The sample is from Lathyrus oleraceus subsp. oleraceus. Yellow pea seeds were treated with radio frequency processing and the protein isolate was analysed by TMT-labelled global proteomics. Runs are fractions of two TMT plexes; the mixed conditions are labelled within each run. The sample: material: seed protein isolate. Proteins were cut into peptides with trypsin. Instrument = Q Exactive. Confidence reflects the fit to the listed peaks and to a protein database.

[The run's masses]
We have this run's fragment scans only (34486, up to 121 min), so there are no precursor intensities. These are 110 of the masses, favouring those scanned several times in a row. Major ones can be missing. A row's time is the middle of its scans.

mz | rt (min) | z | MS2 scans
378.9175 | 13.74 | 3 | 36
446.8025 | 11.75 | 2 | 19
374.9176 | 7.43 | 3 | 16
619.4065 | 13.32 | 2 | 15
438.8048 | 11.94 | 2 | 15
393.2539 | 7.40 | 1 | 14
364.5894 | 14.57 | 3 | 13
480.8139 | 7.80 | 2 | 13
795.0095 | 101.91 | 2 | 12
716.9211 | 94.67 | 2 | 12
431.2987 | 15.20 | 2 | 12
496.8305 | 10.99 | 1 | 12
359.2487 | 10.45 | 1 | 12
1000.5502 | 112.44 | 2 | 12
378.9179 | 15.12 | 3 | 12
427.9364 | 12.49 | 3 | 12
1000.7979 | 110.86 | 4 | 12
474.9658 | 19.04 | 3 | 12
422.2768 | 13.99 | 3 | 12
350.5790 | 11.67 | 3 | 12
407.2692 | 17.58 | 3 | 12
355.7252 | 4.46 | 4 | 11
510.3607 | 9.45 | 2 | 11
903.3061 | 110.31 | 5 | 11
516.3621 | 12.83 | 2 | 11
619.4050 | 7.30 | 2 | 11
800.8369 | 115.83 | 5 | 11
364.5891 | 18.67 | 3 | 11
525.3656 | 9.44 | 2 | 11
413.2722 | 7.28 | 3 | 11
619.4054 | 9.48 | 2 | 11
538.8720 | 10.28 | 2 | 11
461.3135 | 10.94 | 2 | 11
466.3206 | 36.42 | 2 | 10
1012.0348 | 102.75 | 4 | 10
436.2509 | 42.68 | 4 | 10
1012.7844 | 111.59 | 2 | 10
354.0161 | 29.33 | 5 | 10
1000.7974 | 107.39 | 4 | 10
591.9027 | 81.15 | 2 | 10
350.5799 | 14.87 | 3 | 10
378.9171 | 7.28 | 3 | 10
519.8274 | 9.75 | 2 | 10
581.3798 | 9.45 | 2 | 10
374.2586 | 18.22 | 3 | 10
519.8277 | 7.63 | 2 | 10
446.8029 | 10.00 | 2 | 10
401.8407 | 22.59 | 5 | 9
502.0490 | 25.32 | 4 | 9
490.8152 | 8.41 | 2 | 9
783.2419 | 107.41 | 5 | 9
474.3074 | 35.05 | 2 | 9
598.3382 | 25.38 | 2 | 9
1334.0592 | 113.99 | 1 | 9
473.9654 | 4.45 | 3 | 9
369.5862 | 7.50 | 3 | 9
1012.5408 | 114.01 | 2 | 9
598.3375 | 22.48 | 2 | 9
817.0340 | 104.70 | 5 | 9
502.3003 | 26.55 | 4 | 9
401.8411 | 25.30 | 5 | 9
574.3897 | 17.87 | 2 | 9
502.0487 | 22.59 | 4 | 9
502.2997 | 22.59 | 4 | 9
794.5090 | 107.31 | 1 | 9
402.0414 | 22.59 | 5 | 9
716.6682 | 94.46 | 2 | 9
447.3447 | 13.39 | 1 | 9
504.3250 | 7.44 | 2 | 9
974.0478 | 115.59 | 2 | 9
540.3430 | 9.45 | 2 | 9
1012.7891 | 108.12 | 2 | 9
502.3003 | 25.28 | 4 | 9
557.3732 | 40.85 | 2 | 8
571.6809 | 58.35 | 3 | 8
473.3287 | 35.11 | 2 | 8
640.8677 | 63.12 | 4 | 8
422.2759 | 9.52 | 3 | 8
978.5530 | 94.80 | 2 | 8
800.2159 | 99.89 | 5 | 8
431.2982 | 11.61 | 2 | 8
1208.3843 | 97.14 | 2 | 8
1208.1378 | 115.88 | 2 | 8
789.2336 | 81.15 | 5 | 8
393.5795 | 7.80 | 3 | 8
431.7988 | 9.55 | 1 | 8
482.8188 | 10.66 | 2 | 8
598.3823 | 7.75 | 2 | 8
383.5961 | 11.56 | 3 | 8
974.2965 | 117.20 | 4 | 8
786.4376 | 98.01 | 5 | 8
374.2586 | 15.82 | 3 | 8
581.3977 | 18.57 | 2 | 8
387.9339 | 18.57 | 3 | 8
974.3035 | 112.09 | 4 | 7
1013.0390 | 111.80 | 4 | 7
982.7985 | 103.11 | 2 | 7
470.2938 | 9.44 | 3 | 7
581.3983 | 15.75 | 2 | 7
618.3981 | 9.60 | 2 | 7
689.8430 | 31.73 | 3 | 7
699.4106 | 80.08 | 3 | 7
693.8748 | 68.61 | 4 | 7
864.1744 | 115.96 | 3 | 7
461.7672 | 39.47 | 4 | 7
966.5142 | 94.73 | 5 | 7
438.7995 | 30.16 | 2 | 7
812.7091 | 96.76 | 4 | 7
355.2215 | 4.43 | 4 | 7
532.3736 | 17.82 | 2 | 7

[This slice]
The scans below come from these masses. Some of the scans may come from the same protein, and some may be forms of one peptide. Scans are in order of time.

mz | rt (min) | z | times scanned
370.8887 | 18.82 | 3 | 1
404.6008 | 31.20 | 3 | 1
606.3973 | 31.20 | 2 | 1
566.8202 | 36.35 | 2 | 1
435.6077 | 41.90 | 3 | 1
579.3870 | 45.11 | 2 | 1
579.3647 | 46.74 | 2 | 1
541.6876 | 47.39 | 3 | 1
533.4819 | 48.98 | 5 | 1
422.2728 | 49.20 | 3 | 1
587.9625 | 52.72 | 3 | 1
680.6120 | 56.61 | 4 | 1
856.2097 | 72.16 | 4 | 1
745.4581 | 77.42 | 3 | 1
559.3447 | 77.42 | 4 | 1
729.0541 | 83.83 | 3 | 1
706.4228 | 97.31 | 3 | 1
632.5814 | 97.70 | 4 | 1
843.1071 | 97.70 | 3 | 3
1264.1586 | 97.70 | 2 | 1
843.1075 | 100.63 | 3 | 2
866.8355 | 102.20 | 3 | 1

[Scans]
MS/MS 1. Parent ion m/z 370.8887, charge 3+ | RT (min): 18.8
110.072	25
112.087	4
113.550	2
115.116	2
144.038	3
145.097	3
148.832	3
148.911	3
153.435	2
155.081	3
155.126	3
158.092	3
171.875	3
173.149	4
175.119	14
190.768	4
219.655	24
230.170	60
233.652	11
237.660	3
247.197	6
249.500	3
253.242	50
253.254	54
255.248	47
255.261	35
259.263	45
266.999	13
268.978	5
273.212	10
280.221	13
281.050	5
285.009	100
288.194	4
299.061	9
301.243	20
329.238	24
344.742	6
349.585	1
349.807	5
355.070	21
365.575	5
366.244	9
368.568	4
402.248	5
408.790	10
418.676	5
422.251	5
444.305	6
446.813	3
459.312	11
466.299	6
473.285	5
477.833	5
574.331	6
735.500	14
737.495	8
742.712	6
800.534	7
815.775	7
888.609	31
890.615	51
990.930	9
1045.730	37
Proposed sequence: [TMT6plex]-VHATALNR, 60%
Assigned peaks:
110.072 H immonium
112.087 R-NH3 immonium
158.092 y1-NH3
175.119 y1
230.170 tag ion
233.652 b2 2+
301.243 a1
329.238 b1
402.248 y3
466.299 b2
473.285 y4
574.331 y5

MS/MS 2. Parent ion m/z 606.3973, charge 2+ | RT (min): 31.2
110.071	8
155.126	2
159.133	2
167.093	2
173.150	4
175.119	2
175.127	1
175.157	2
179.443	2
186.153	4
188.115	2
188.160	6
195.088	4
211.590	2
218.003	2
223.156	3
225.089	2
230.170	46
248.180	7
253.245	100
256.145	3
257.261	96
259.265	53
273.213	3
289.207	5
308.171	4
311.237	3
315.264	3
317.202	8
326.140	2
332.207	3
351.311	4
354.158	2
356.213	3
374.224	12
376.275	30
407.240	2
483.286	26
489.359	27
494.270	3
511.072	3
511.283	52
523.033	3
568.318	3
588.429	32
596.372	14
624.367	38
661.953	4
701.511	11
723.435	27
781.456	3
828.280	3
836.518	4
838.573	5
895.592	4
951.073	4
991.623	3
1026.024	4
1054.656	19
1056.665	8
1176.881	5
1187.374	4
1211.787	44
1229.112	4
Proposed sequence: [TMT6plex]-SGHIVIK[TMT6plex], 99%
Assigned peaks:
110.071 H immonium
230.170 tag ion
289.207 a1
308.171 int GHI
317.202 b1
356.213 b2-H2O
374.224 b2
376.275 y1
407.240 int GHIV
483.286 a3
489.359 y2
511.283 b3
588.429 y3
596.372 a4
624.367 b4
701.511 y4
723.435 b5
836.518 b6
838.573 y5
895.592 y6
1211.787 parent

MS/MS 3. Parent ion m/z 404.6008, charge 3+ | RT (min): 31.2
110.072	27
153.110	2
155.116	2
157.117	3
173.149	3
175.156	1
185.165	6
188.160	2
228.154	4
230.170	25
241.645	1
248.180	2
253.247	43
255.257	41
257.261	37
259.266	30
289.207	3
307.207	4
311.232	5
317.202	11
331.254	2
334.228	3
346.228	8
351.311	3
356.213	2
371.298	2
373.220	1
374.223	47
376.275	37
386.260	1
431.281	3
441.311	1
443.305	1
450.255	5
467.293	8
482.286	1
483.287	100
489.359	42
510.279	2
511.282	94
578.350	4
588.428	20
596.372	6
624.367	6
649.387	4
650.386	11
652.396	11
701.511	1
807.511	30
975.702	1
The same neutral mass as scan 2, in a different charge state and at about the same time. Recurring here: that scan's b1, b2, b3, b4, y1, y2, y3 and y4.
Proposed sequence: [TMT6plex]-SGHIVIK[TMT6plex], 99%
Assigned peaks:
110.072 H immonium
230.170 tag ion
289.207 a1
317.202 b1
346.228 a2
356.213 b2-H2O
374.223 b2
376.275 y1
483.287 a3
489.359 y2
511.282 b3
588.428 y3
596.372 a4
624.367 b4
701.511 y4

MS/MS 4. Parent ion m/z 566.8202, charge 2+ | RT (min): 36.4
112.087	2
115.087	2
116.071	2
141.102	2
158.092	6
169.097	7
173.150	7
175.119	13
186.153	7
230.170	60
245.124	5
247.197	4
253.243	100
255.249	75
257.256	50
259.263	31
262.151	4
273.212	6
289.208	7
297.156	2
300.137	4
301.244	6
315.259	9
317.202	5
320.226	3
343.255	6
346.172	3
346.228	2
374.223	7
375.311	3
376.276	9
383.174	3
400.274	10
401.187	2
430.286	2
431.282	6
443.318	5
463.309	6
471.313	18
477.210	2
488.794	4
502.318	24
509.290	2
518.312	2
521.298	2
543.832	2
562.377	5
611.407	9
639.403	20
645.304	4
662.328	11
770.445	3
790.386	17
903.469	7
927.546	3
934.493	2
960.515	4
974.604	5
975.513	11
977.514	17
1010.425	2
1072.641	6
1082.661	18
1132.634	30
Proposed sequence: [TMT6plex]-IGAPAMTSR, 99%
Assigned peaks:
112.087 R-NH3 immonium
158.092 y1-NH3
175.119 y1
230.170 tag ion
245.124 y2-NH3
262.151 y2
315.259 a1
343.255 b1
346.172 y3-NH3
400.274 b2
443.318 a3
471.313 b3
477.210 y4-NH3
611.407 a5
639.403 b5
645.304 y6-NH3
662.328 y6
770.445 b6
790.386 y8
1132.634 parent

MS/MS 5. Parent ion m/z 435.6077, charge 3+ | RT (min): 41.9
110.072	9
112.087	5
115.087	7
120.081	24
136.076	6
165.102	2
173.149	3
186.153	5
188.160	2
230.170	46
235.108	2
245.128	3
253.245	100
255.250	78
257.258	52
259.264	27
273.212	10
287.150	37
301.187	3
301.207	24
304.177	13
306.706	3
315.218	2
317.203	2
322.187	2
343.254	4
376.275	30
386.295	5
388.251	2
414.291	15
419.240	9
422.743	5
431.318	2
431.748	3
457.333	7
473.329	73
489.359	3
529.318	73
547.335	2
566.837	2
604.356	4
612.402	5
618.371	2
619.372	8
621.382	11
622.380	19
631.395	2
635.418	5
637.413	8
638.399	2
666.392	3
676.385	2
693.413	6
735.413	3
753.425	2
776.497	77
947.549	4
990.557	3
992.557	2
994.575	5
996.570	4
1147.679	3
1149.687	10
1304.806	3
Proposed sequence: [TMT6plex]-ALDFRPK[TMT6plex], 99%
Assigned peaks:
112.087 R-NH3 immonium
120.081 F immonium
230.170 tag ion
273.212 a1
301.207 b1
306.706 y3-NH3 2+
315.218 y3 2+
376.275 y1
386.295 a2
414.291 b2
473.329 y2
529.318 b3
612.402 y3-NH3
676.385 b4
776.497 y4
1304.806 parent

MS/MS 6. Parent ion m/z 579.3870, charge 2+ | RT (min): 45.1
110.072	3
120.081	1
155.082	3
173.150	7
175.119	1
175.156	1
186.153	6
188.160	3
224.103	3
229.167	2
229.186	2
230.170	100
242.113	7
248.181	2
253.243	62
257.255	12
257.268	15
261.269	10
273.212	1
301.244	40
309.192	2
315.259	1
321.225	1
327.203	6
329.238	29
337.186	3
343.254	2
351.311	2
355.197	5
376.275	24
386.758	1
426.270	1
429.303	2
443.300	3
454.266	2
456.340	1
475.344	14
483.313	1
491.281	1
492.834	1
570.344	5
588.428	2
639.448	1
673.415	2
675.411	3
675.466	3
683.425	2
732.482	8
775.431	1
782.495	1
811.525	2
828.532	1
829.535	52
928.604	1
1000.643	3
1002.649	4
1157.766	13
Proposed sequence: [TMT6plex]-VPGSIVK[TMT6plex], 99%
Assigned peaks:
224.103 int PGS-H2O
230.170 tag ion
242.113 int PGS
301.244 a1
329.238 b1
355.197 int PGSI
376.275 y1
454.266 int PGSIV
475.344 y2
483.313 b3
570.344 b4
588.428 y3
675.466 y4
683.425 b5
732.482 y5
782.495 b6
811.525 y6-H2O
829.535 y6
1157.766 parent

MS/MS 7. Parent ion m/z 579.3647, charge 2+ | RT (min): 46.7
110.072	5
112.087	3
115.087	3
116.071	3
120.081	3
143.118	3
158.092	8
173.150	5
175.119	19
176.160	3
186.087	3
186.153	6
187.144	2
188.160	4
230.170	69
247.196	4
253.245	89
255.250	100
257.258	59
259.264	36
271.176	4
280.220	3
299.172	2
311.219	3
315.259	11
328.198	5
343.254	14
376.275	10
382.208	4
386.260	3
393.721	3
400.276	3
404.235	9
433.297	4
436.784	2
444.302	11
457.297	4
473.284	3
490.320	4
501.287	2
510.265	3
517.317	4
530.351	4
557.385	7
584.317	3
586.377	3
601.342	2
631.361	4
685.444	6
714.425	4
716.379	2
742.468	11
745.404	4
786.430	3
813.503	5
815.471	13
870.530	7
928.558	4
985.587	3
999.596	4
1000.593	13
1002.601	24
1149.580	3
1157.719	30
Proposed sequence: [TMT6plex]-LTIQGAGLR, 99%
Assigned peaks:
112.087 R-NH3 immonium
158.092 y1-NH3
175.119 y1
230.170 tag ion
271.176 y2-NH3
315.259 a1
328.198 y3-NH3
343.254 b1
444.302 b2
473.284 y5
557.385 b3
584.317 y6-NH3
601.342 y6
685.444 b4
714.425 y7
742.468 b5
813.503 b6
815.471 y8
870.530 b7
1157.719 parent

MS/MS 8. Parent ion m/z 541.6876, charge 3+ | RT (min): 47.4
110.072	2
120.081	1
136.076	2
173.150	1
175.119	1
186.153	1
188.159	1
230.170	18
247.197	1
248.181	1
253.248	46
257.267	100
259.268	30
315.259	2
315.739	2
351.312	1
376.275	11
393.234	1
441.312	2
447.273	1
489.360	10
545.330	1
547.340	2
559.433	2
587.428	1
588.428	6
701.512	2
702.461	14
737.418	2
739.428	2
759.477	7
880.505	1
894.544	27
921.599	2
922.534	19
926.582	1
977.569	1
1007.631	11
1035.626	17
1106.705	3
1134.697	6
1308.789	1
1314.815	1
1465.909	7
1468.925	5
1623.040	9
Proposed sequence: [TMT6plex]-K[TMT6plex]N[Deamidated]GYIVIK[TMT6plex], 99%
Assigned peaks:
136.076 Y immonium
230.170 tag ion
376.275 y1
489.360 y2
559.433 a1
587.428 b1
588.428 y3
701.512 y4
702.461 b2
759.477 b3
894.544 a4
921.599 y6
922.534 b4
1007.631 a5
1035.626 b5
1134.697 b6
1623.040 parent

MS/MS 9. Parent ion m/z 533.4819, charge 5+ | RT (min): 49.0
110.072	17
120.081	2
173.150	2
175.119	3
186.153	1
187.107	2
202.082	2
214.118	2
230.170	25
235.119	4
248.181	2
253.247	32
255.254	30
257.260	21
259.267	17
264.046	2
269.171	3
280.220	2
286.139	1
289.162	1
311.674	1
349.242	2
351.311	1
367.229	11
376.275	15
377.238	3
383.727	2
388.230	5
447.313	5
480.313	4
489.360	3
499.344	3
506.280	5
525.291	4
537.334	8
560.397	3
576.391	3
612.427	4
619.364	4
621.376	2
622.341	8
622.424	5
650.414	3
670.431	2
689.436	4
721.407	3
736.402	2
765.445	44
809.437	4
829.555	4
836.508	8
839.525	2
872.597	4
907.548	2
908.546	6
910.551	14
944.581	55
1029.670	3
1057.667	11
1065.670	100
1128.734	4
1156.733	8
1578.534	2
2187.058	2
Proposed sequence: [+229.1629]-K[+229.1629]LEDIVPSSHNC[+45.9877]DVPHVNR, 90%
Assigned peaks:
110.072 H immonium
175.119 y1
230.170 tag ion
289.162 y2
311.674 y5 2+
388.230 y3
525.291 y4
622.341 y5
721.407 y6
829.555 b3
944.581 b4
1029.670 a5
1057.667 b5
1128.734 a6
1156.733 b6

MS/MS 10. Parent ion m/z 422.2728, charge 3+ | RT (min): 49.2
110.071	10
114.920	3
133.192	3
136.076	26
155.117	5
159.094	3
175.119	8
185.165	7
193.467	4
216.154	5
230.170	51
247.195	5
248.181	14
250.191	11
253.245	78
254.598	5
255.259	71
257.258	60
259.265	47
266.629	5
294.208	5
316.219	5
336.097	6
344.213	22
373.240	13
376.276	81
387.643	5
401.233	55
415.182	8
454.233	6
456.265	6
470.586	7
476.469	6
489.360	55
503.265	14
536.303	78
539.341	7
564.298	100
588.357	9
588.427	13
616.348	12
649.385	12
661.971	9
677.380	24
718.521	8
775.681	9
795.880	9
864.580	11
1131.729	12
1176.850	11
Relative to scan 8, this peptide measures about 358.24 Da lighter. The peaks in common include that scan's y1, y2 and y3. Shifted by that mass: scan 8's b2 to 344.213 (b1 here), b3 to 401.233 (b2 here), b4 to 564.298 (b3 here), b5 to 677.380 (b4 here).
Proposed sequence: [TMT6plex]-NGYIVIK[TMT6plex], 99%
Assigned peaks:
136.076 Y immonium
230.170 tag ion
316.219 a1
344.213 b1
373.240 a2
376.276 y1
401.233 b2
489.360 y2
536.303 a3
564.298 b3
588.427 y3
649.385 a4
677.380 b4
864.580 y5

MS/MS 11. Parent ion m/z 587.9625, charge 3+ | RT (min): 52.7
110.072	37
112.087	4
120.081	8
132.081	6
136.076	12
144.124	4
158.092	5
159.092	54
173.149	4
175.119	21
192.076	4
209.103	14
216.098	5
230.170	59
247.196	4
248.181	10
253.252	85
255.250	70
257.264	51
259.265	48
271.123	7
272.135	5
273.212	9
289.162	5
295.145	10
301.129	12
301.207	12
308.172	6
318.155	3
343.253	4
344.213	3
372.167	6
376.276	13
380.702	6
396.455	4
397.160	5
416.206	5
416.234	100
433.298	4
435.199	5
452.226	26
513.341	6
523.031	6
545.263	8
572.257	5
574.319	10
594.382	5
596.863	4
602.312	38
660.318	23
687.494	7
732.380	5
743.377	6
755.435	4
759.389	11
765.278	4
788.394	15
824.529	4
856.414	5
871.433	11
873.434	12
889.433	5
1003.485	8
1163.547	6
Proposed sequence: [TMT6plex]-ADWWTNVAHYNR, 99%
Assigned peaks:
110.072 H immonium
112.087 R-NH3 immonium
136.076 Y immonium
158.092 y1-NH3
159.092 W immonium
175.119 y1
209.103 int AH
216.098 int TN
230.170 tag ion
272.135 y2-NH3
273.212 a1
289.162 y2
295.145 y4 2+
301.129 int HY
301.207 b1
308.172 int VAH
372.167 int AHY
416.234 b2
435.199 y3-NH3
452.226 y3
572.257 y4-NH3
574.319 a3
602.312 b3
660.318 y5
759.389 y6
788.394 b4
856.414 y7-NH3
871.433 b5-H2O
873.434 y7
889.433 b5
1003.485 b6

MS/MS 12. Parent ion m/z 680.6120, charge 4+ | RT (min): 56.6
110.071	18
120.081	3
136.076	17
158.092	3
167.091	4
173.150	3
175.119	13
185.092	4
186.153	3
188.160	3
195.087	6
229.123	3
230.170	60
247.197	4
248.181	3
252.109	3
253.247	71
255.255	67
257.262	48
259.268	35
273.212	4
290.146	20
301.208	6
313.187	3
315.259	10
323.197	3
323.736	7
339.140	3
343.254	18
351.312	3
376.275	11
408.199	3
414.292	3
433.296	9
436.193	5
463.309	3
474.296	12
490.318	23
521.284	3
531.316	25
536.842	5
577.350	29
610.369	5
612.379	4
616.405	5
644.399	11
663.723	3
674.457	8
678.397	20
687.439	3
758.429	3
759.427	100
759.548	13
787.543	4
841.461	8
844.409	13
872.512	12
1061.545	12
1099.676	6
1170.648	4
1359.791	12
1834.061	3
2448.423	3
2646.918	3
Proposed sequence: [TMT6plex]-IMGLDLPSGGHLTHGYYTSGGK[TMT6plex], 99%
Assigned peaks:
110.071 H immonium
136.076 Y immonium
167.091 int GH-CO
185.092 int PS
195.087 int GH
230.170 tag ion
252.109 int GGH
315.259 a1
339.140 int SGGH
343.254 b1
376.275 y1
433.296 y2
436.193 int PSGGH
474.296 b2
490.318 y3
531.316 b3
577.350 y4
616.405 a4
644.399 b4
678.397 y5
759.427 b5
841.461 y6
872.512 b6
1061.545 y8
1170.648 b10

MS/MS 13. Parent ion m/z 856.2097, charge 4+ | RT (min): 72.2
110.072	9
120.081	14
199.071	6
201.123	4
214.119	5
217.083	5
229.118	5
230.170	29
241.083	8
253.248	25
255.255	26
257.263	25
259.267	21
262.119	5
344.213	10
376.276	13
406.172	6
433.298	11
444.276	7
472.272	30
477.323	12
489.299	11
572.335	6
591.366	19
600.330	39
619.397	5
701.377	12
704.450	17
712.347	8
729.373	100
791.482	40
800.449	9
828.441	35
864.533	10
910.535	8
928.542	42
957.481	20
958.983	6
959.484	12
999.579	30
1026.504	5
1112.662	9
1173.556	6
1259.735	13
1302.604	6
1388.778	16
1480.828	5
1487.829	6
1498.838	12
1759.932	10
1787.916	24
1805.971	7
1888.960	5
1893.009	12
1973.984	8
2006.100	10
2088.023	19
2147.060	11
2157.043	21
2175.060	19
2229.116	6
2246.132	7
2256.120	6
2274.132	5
Proposed sequence: [+229.1629]-K[+229.1629]GGYPPPQGASPYPGLEC[+45.9877]SGIIESVGK[+229.1629], 60%
Assigned peaks:
230.170 tag ion
376.276 y1
433.298 y2
619.397 y4
864.533 b4
1480.828 b11-H2O
1498.838 b11
Likely interfering peptide: [TMT6plex]-GGQQEVESEEQK[TMT6plex]EGNSVLSGFNVEFLAHSLNTK[TMT6plex], 5+, precursor 856.65. Ions: b2 344.213, b3 472.272, y2 477.323, y3 591.366, b4 600.330, y4 704.450, b5 729.373, y5 791.482, b6 828.441, y6 928.542, b7 957.481, y7 999.579, y8 1112.662, b9 1173.556, y9 1259.735, b10 1302.604, y10 1388.778, b12 1787.916, y14 1805.971, y15 1893.009, b14 1973.984, y16 2006.100, b15 2088.023, b16 2175.060, b17 2274.132

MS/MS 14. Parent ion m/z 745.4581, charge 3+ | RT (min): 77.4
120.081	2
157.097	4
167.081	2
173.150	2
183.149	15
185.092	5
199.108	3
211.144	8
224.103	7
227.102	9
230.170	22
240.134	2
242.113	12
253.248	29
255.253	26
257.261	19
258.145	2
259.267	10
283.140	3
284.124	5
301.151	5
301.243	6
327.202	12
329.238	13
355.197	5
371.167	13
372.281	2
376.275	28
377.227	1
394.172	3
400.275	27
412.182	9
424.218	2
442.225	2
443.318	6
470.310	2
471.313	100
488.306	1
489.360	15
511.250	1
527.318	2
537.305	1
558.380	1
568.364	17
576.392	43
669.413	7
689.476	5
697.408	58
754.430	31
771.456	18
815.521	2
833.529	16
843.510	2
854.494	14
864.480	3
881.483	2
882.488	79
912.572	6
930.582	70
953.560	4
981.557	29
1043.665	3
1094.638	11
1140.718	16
Proposed sequence: [TMT6plex]-VAAPEGQVLPIPSGISLK[TMT6plex], 99%
Assigned peaks:
157.097 int PS-CO
167.081 int PS-H2O
183.149 int LP-CO
185.092 int PS
199.108 int PE-CO
211.144 int LP
224.103 int PSG-H2O
227.102 int PE
230.170 tag ion
240.134 int AAP
242.113 int PSG
258.145 int SGI
284.124 int PEG
301.243 a1
329.238 b1
355.197 int IPSG
372.281 a2
376.275 y1
400.275 b2
412.182 int PEGQ
443.318 a3
471.313 b3
489.360 y2
511.250 int PEGQV
558.380 y3-H2O
568.364 b4
576.392 y3
669.413 a5
689.476 y4
697.408 b5
754.430 b6
815.521 y6-H2O
833.529 y6
854.494 a7
864.480 b7-H2O
882.488 b7
912.572 y7-H2O
930.582 y7
953.560 y17 2+
981.557 b8
1043.665 y8
1094.638 b9
1140.718 y9

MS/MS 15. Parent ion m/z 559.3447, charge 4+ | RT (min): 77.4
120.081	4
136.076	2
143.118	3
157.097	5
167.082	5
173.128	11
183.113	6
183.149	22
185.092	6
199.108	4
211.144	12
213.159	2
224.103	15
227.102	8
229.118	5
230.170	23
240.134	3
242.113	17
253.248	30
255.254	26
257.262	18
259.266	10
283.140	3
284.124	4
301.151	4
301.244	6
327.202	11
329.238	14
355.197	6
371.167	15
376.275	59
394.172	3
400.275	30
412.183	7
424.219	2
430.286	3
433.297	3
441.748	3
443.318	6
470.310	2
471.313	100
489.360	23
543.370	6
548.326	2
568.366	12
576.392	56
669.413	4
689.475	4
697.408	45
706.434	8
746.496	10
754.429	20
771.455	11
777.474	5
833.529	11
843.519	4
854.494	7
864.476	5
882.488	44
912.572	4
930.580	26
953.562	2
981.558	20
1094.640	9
Same neutral mass as scan 14, at another charge and at about the same time. Shared peaks include that scan's b9, y1, y2, y3, y4, y6, y7 and y17 2+.
Proposed sequence: [TMT6plex]-VAAPEGQVLPIPSGISLK[TMT6plex], 99%
Assigned peaks:
157.097 int PS-CO
167.082 int PS-H2O
183.149 int LP-CO
185.092 int PS
199.108 int PE-CO
211.144 int LP
213.159 int VL
224.103 int PSG-H2O
227.102 int PE
230.170 tag ion
240.134 int AAP
242.113 int PSG
284.124 int PEG
301.244 a1
329.238 b1
355.197 int IPSG
376.275 y1
400.275 b2
412.183 int PEGQ
443.318 a3
471.313 b3
489.360 y2
568.366 b4
576.392 y3
669.413 a5
689.475 y4
697.408 b5
746.496 y5
754.429 b6
833.529 y6
854.494 a7
864.476 b7-H2O
882.488 b7
912.572 y7-H2O
930.580 y7
953.562 y17 2+
981.558 b8
1094.640 b9

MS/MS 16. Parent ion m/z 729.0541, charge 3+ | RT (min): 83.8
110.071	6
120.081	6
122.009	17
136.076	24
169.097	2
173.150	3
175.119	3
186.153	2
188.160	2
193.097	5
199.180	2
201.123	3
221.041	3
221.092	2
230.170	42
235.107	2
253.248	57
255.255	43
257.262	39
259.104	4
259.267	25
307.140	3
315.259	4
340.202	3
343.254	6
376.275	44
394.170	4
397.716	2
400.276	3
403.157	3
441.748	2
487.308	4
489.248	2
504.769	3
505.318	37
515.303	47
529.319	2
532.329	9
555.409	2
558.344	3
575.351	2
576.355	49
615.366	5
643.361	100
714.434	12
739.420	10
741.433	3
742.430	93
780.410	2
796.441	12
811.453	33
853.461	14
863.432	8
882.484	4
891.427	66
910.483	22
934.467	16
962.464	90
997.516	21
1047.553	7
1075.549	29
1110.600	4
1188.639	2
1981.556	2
Proposed sequence: [+229.1629]-IGDQVC[+45.9877]ALLSGGGYAEK[+229.1629], 90%
Assigned peaks:
136.076 Y immonium
193.097 int GY-CO
201.123 int LS
221.041 int C[+45.9877]A
221.092 int GY
230.170 tag ion
235.107 int YA
259.104 int SGGG
315.259 a1
343.254 b1
376.275 y1
400.276 b2
487.308 a3
505.318 y2
515.303 b3
558.344 y3-H2O
576.355 y3
615.366 a4
643.361 b4
714.434 a5
739.420 y4
742.430 b5
796.441 y5
853.461 y6
863.432 a6
891.427 b6
910.483 y7
934.467 a7
962.464 b7
997.516 y8
1047.553 a8
1075.549 b8
1110.600 y9
1188.639 b9

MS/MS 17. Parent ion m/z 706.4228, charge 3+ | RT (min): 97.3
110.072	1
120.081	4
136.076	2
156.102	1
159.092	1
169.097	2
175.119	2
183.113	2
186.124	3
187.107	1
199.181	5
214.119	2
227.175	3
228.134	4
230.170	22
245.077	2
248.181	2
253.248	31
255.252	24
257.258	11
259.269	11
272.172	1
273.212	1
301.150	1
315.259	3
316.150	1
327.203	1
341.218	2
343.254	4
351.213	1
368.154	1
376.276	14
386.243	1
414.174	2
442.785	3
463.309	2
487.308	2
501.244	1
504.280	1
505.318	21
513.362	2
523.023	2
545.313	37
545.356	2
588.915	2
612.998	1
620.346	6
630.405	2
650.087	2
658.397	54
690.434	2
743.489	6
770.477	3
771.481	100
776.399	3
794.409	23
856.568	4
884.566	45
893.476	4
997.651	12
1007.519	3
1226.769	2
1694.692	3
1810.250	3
Proposed sequence: [TMT6plex]-LSDLLILLNVSSDEK[TMT6plex], 99%
Assigned peaks:
169.097 int VS-H2O
186.124 int NV-CO
187.107 int VS
199.181 int LL-CO
214.119 int NV
227.175 int LL
228.134 int LN
230.170 tag ion
245.077 int DE
301.150 int NVS
315.259 a1
316.150 int SDL
327.203 int LNV
341.218 int LLN
343.254 b1
376.276 y1
487.308 y2-H2O
505.318 y2
545.313 b3
620.346 y3
630.405 a4
658.397 b4
743.489 a5
771.481 b5
776.399 y5-H2O
794.409 y5
856.568 a6
884.566 b6
893.476 y6
997.651 b7
1007.519 y7

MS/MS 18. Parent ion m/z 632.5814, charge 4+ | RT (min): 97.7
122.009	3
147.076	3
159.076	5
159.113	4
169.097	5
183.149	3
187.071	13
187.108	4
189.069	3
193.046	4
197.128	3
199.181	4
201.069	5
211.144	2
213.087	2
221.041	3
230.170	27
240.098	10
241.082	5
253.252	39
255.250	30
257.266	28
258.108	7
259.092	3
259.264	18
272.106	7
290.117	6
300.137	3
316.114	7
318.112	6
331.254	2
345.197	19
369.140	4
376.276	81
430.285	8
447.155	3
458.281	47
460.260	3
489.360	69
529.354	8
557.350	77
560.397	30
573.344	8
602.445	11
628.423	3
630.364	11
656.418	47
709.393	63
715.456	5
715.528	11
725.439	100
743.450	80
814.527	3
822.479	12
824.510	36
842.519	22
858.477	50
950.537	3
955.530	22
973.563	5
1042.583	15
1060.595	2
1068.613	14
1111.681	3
Proposed sequence: [+229.1629]-DLVVSVMSAMGEEQIC[+45.9877]ALK[+229.1629], 90%
Assigned peaks:
159.076 int SA
159.113 int VS-CO
169.097 int VS-H2O
187.071 int GE
187.108 int VS
189.069 int MG
193.046 int C[+45.9877]A-CO
221.041 int C[+45.9877]A
230.170 tag ion
240.098 int EQ-H2O
241.082 int EE-H2O
258.108 int EQ
259.092 int EE
272.106 int MSA-H2O
290.117 int MSA
316.114 int GEE
318.112 int MGE
345.197 b1
376.276 y1
430.285 a2
447.155 int MGEE
458.281 b2
489.360 y2
529.354 a3
557.350 b3
560.397 y3
628.423 a4
656.418 b4
709.393 y4
715.456 a5
725.439 b5-H2O
743.450 b5
814.527 a6
822.479 y5
824.510 b6-H2O
842.519 b6
950.537 y6
973.563 b7
1042.583 b8-H2O
1060.595 b8

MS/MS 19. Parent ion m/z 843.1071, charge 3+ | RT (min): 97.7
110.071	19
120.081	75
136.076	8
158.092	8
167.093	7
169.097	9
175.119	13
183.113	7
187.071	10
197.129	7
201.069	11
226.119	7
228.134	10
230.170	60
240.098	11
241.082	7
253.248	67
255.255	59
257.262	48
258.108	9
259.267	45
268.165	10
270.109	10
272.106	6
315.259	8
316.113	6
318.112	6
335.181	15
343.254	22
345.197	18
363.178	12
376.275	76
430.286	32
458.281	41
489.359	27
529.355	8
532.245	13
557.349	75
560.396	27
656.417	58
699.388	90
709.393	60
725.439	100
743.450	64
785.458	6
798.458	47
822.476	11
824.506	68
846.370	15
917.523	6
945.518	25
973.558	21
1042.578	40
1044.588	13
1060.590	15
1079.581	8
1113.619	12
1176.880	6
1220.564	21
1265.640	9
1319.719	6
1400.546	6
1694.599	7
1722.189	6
The same neutral mass as scan 18, at another charge and at about the same time. The peaks in common include scan 18's b5, b7, b8, y1, y2, y3, y4 and y5.
Proposed sequence: [+229.1629]-DLVVSVMSAMGEEQIC[+45.9877]ALK[+229.1629], 90%
Assigned peaks:
187.071 int GE
230.170 tag ion
240.098 int EQ-H2O
258.108 int EQ
316.113 int GEE
318.112 int MGE
345.197 b1
376.275 y1
430.286 a2
458.281 b2
489.359 y2
529.355 a3
557.349 b3
560.396 y3
656.417 b4
709.393 y4
725.439 b5-H2O
743.450 b5
822.476 y5
824.506 b6-H2O
973.558 b7
1042.578 b8-H2O
1060.590 b8
1079.581 y7
1113.619 b9-H2O
1265.640 y9

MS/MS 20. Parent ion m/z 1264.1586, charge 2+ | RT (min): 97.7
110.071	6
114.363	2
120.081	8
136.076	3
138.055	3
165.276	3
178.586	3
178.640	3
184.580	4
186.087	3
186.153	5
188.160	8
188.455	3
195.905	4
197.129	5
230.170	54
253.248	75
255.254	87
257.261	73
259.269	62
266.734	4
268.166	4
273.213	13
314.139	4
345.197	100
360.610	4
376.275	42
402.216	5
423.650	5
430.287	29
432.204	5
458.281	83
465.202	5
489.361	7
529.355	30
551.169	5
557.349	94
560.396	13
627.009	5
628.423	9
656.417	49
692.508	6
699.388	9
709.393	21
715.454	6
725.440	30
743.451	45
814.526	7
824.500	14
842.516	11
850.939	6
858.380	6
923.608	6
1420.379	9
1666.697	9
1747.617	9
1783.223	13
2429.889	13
The same neutral mass as scan 19, in a different charge state and at about the same time. Recurring here: scan 19's b2, b3, b4, b5, y1, y2, y3 and y4.
Proposed sequence: [+229.1629]-DLVVSVMSAMGEEQIC[+45.9877]ALK[+229.1629], 90%
Assigned peaks:
230.170 tag ion
345.197 b1
376.275 y1
430.287 a2
458.281 b2
489.361 y2
529.355 a3
557.349 b3
560.396 y3
628.423 a4
656.417 b4
709.393 y4
715.454 a5
725.440 b5-H2O
743.451 b5
814.526 a6
824.500 b6-H2O
842.516 b6

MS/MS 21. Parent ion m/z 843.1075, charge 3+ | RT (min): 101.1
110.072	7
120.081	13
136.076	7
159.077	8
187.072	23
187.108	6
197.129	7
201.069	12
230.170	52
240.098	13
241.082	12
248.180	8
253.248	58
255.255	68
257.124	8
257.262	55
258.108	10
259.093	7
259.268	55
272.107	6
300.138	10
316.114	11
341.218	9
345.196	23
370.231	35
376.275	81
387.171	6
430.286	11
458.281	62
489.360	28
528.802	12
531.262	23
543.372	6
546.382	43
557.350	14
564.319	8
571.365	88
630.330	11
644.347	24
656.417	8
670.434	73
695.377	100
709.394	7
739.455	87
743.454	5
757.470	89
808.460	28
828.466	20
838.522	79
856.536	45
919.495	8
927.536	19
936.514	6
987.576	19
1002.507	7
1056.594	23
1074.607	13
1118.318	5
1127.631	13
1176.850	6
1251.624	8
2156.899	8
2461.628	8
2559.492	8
Proposed sequence: [+229.1629]-DLIVSVMSAMGEEQIC[+45.9877]GLK[+229.1629], 90%
Assigned peaks:
159.077 int SA
187.072 int GE
187.108 int VS
230.170 tag ion
240.098 int EQ-H2O
241.082 int EE-H2O
258.108 int EQ
259.093 int EE
316.114 int GEE
345.196 b1
376.275 y1
430.286 a2
458.281 b2
489.360 y2
543.372 a3
546.382 y3
571.365 b3
670.434 b4
695.377 y4
739.455 b5-H2O
757.470 b5
808.460 y5
838.522 b6-H2O
856.536 b6
919.495 y6-NH3
936.514 y6
987.576 b7
1056.594 b8-H2O
1074.607 b8
1127.631 b9-H2O
1251.624 y9

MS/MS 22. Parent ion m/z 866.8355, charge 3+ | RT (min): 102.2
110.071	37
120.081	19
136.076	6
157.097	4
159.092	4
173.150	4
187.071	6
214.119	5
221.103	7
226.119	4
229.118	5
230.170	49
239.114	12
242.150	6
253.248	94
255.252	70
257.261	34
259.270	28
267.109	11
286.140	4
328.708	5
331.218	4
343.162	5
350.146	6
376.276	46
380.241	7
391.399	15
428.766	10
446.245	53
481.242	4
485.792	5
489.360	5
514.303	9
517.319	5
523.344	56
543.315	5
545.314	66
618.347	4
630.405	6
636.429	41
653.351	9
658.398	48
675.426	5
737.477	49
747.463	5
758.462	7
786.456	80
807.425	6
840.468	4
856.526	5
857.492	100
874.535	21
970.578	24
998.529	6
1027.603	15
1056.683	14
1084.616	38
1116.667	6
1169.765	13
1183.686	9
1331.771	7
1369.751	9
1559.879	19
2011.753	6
Proposed sequence: [TMT6plex]-TDVIQALGGVEGILEHTLFK[TMT6plex], 99%
Assigned peaks:
110.071 H immonium
120.081 F immonium
157.097 int GV
187.071 int EG
214.119 int GGV
221.103 int HT-H2O
229.118 int VE
230.170 tag ion
239.114 int HT
242.150 int IQ
267.109 int EH
286.140 int GVE
331.218 b1
343.162 int GGVE
376.276 y1
428.766 y5-H2O 2+
446.245 b2
481.242 int LEHT
517.319 a3
523.344 y2
545.314 b3
630.405 a4
636.429 y3
658.398 b4
737.477 y4
758.462 a5
786.456 b5
840.468 b6-NH3
856.526 y5-H2O
857.492 b6
874.535 y5
970.578 b7
1027.603 b8
1084.616 b9
1116.667 y7
1183.686 b10
1369.751 b12

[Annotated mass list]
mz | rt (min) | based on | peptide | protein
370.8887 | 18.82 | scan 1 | [TMT6plex]-VHATALNR (uncertain) | Enoyl reductase (ER) domain-containing protein (A0A9D5BR15), if the peptide is right
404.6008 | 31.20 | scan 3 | [TMT6plex]-SGHIVIK[TMT6plex] | Eukaryotic translation initiation factor 5A (A0A9D4XAK2)
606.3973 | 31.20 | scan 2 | [TMT6plex]-SGHIVIK[TMT6plex] | Eukaryotic translation initiation factor 5A (A0A9D4XAK2)
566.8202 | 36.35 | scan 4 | [TMT6plex]-IGAPAMTSR | Serine hydroxymethyltransferase (A0A9D4WP21)
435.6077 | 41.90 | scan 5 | [TMT6plex]-ALDFRPK[TMT6plex] | Serine hydroxymethyltransferase (A0A9D4WP21)
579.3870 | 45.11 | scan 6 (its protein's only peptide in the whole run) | [TMT6plex]-VPGSIVK[TMT6plex] | Protein RETICULATA-RELATED 4 (A0A9D5A168) (rests on one peptide)
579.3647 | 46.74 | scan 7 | [TMT6plex]-LTIQGAGLR | Enoyl reductase (ER) domain-containing protein (A0A9D5BR15)
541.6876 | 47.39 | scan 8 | [TMT6plex]-K[TMT6plex]N[Deamidated]GYIVIK[TMT6plex] | a variant or close relative of Eukaryotic translation initiation factor 5A (A0A9D4XAK2)
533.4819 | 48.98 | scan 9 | [+229.1629]-K[+229.1629]LEDIVPSSHNC[+45.9877]DVPHVNR | Eukaryotic translation initiation factor 5A (A0A9D4XAK2)
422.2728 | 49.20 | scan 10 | [TMT6plex]-NGYIVIK[TMT6plex] | a variant or close relative of Eukaryotic translation initiation factor 5A (A0A9D4XAK2)
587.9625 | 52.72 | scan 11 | [TMT6plex]-ADWWTNVAHYNR | Pre-mRNA-processing-splicing factor 8A (A0A9D4X5L1)
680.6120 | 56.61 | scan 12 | [TMT6plex]-IMGLDLPSGGHLTHGYYTSGGK[TMT6plex] | Serine hydroxymethyltransferase (A0A9D4WP21)
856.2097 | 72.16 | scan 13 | [+229.1629]-K[+229.1629]GGYPPPQGASPYPGLEC[+45.9877]SGIIESVGK[+229.1629] (uncertain) | Enoyl reductase (ER) domain-containing protein (A0A9D5BR15), if the peptide is right
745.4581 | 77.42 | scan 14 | [TMT6plex]-VAAPEGQVLPIPSGISLK[TMT6plex] | Enoyl reductase (ER) domain-containing protein (A0A9D5BR15)
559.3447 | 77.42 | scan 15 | [TMT6plex]-VAAPEGQVLPIPSGISLK[TMT6plex] | Enoyl reductase (ER) domain-containing protein (A0A9D5BR15)
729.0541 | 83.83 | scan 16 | [+229.1629]-IGDQVC[+45.9877]ALLSGGGYAEK[+229.1629] | Enoyl reductase (ER) domain-containing protein (A0A9D5BR15)
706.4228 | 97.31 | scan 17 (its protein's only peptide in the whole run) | [TMT6plex]-LSDLLILLNVSSDEK[TMT6plex] | SIT4 phosphatase-associated family protein (A0A9D4X3W2) (rests on one peptide)
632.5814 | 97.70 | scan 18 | [+229.1629]-DLVVSVMSAMGEEQIC[+45.9877]ALK[+229.1629] | Eukaryotic translation initiation factor 5A (A0A9D4XAK2)
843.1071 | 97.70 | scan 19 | [+229.1629]-DLVVSVMSAMGEEQIC[+45.9877]ALK[+229.1629] | Eukaryotic translation initiation factor 5A (A0A9D4XAK2)
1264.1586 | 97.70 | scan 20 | [+229.1629]-DLVVSVMSAMGEEQIC[+45.9877]ALK[+229.1629] | Eukaryotic translation initiation factor 5A (A0A9D4XAK2)
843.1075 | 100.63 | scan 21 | [+229.1629]-DLIVSVMSAMGEEQIC[+45.9877]GLK[+229.1629] | a variant or close relative of Eukaryotic translation initiation factor 5A (A0A9D4XAK2)
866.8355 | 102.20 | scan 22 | [TMT6plex]-TDVIQALGGVEGILEHTLFK[TMT6plex] | Pre-mRNA-processing-splicing factor 8A (A0A9D4X5L1)

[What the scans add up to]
- Scans 2, 3, 8, 9, 10, 18, 19, 20 and 21: 6 peptides of Eukaryotic translation initiation factor 5A (KIW84_041609, A0A9D4XAK2) or of its close relatives.
- Scans 4, 5 and 12: 3 peptides of Serine hydroxymethyltransferase (KIW84_052968, A0A9D4WP21). These scans cover residues 124-145, 177-183 and 390-398 of its 471 residues.
- Scans 7, 14, 15 and 16: 3 peptides of Enoyl reductase (ER) domain-containing protein (KIW84_015518, A0A9D5BR15). These scans cover residues 100-134 and 276-284 of its 344 residues. Scans 1 and 13 may belong here too.
- Scans 11 and 22: 2 peptides of Pre-mRNA-processing-splicing factor 8A (KIW84_058326, A0A9D4X5L1). These scans cover residues 766-777 and 1492-1511 of its 2356 residues.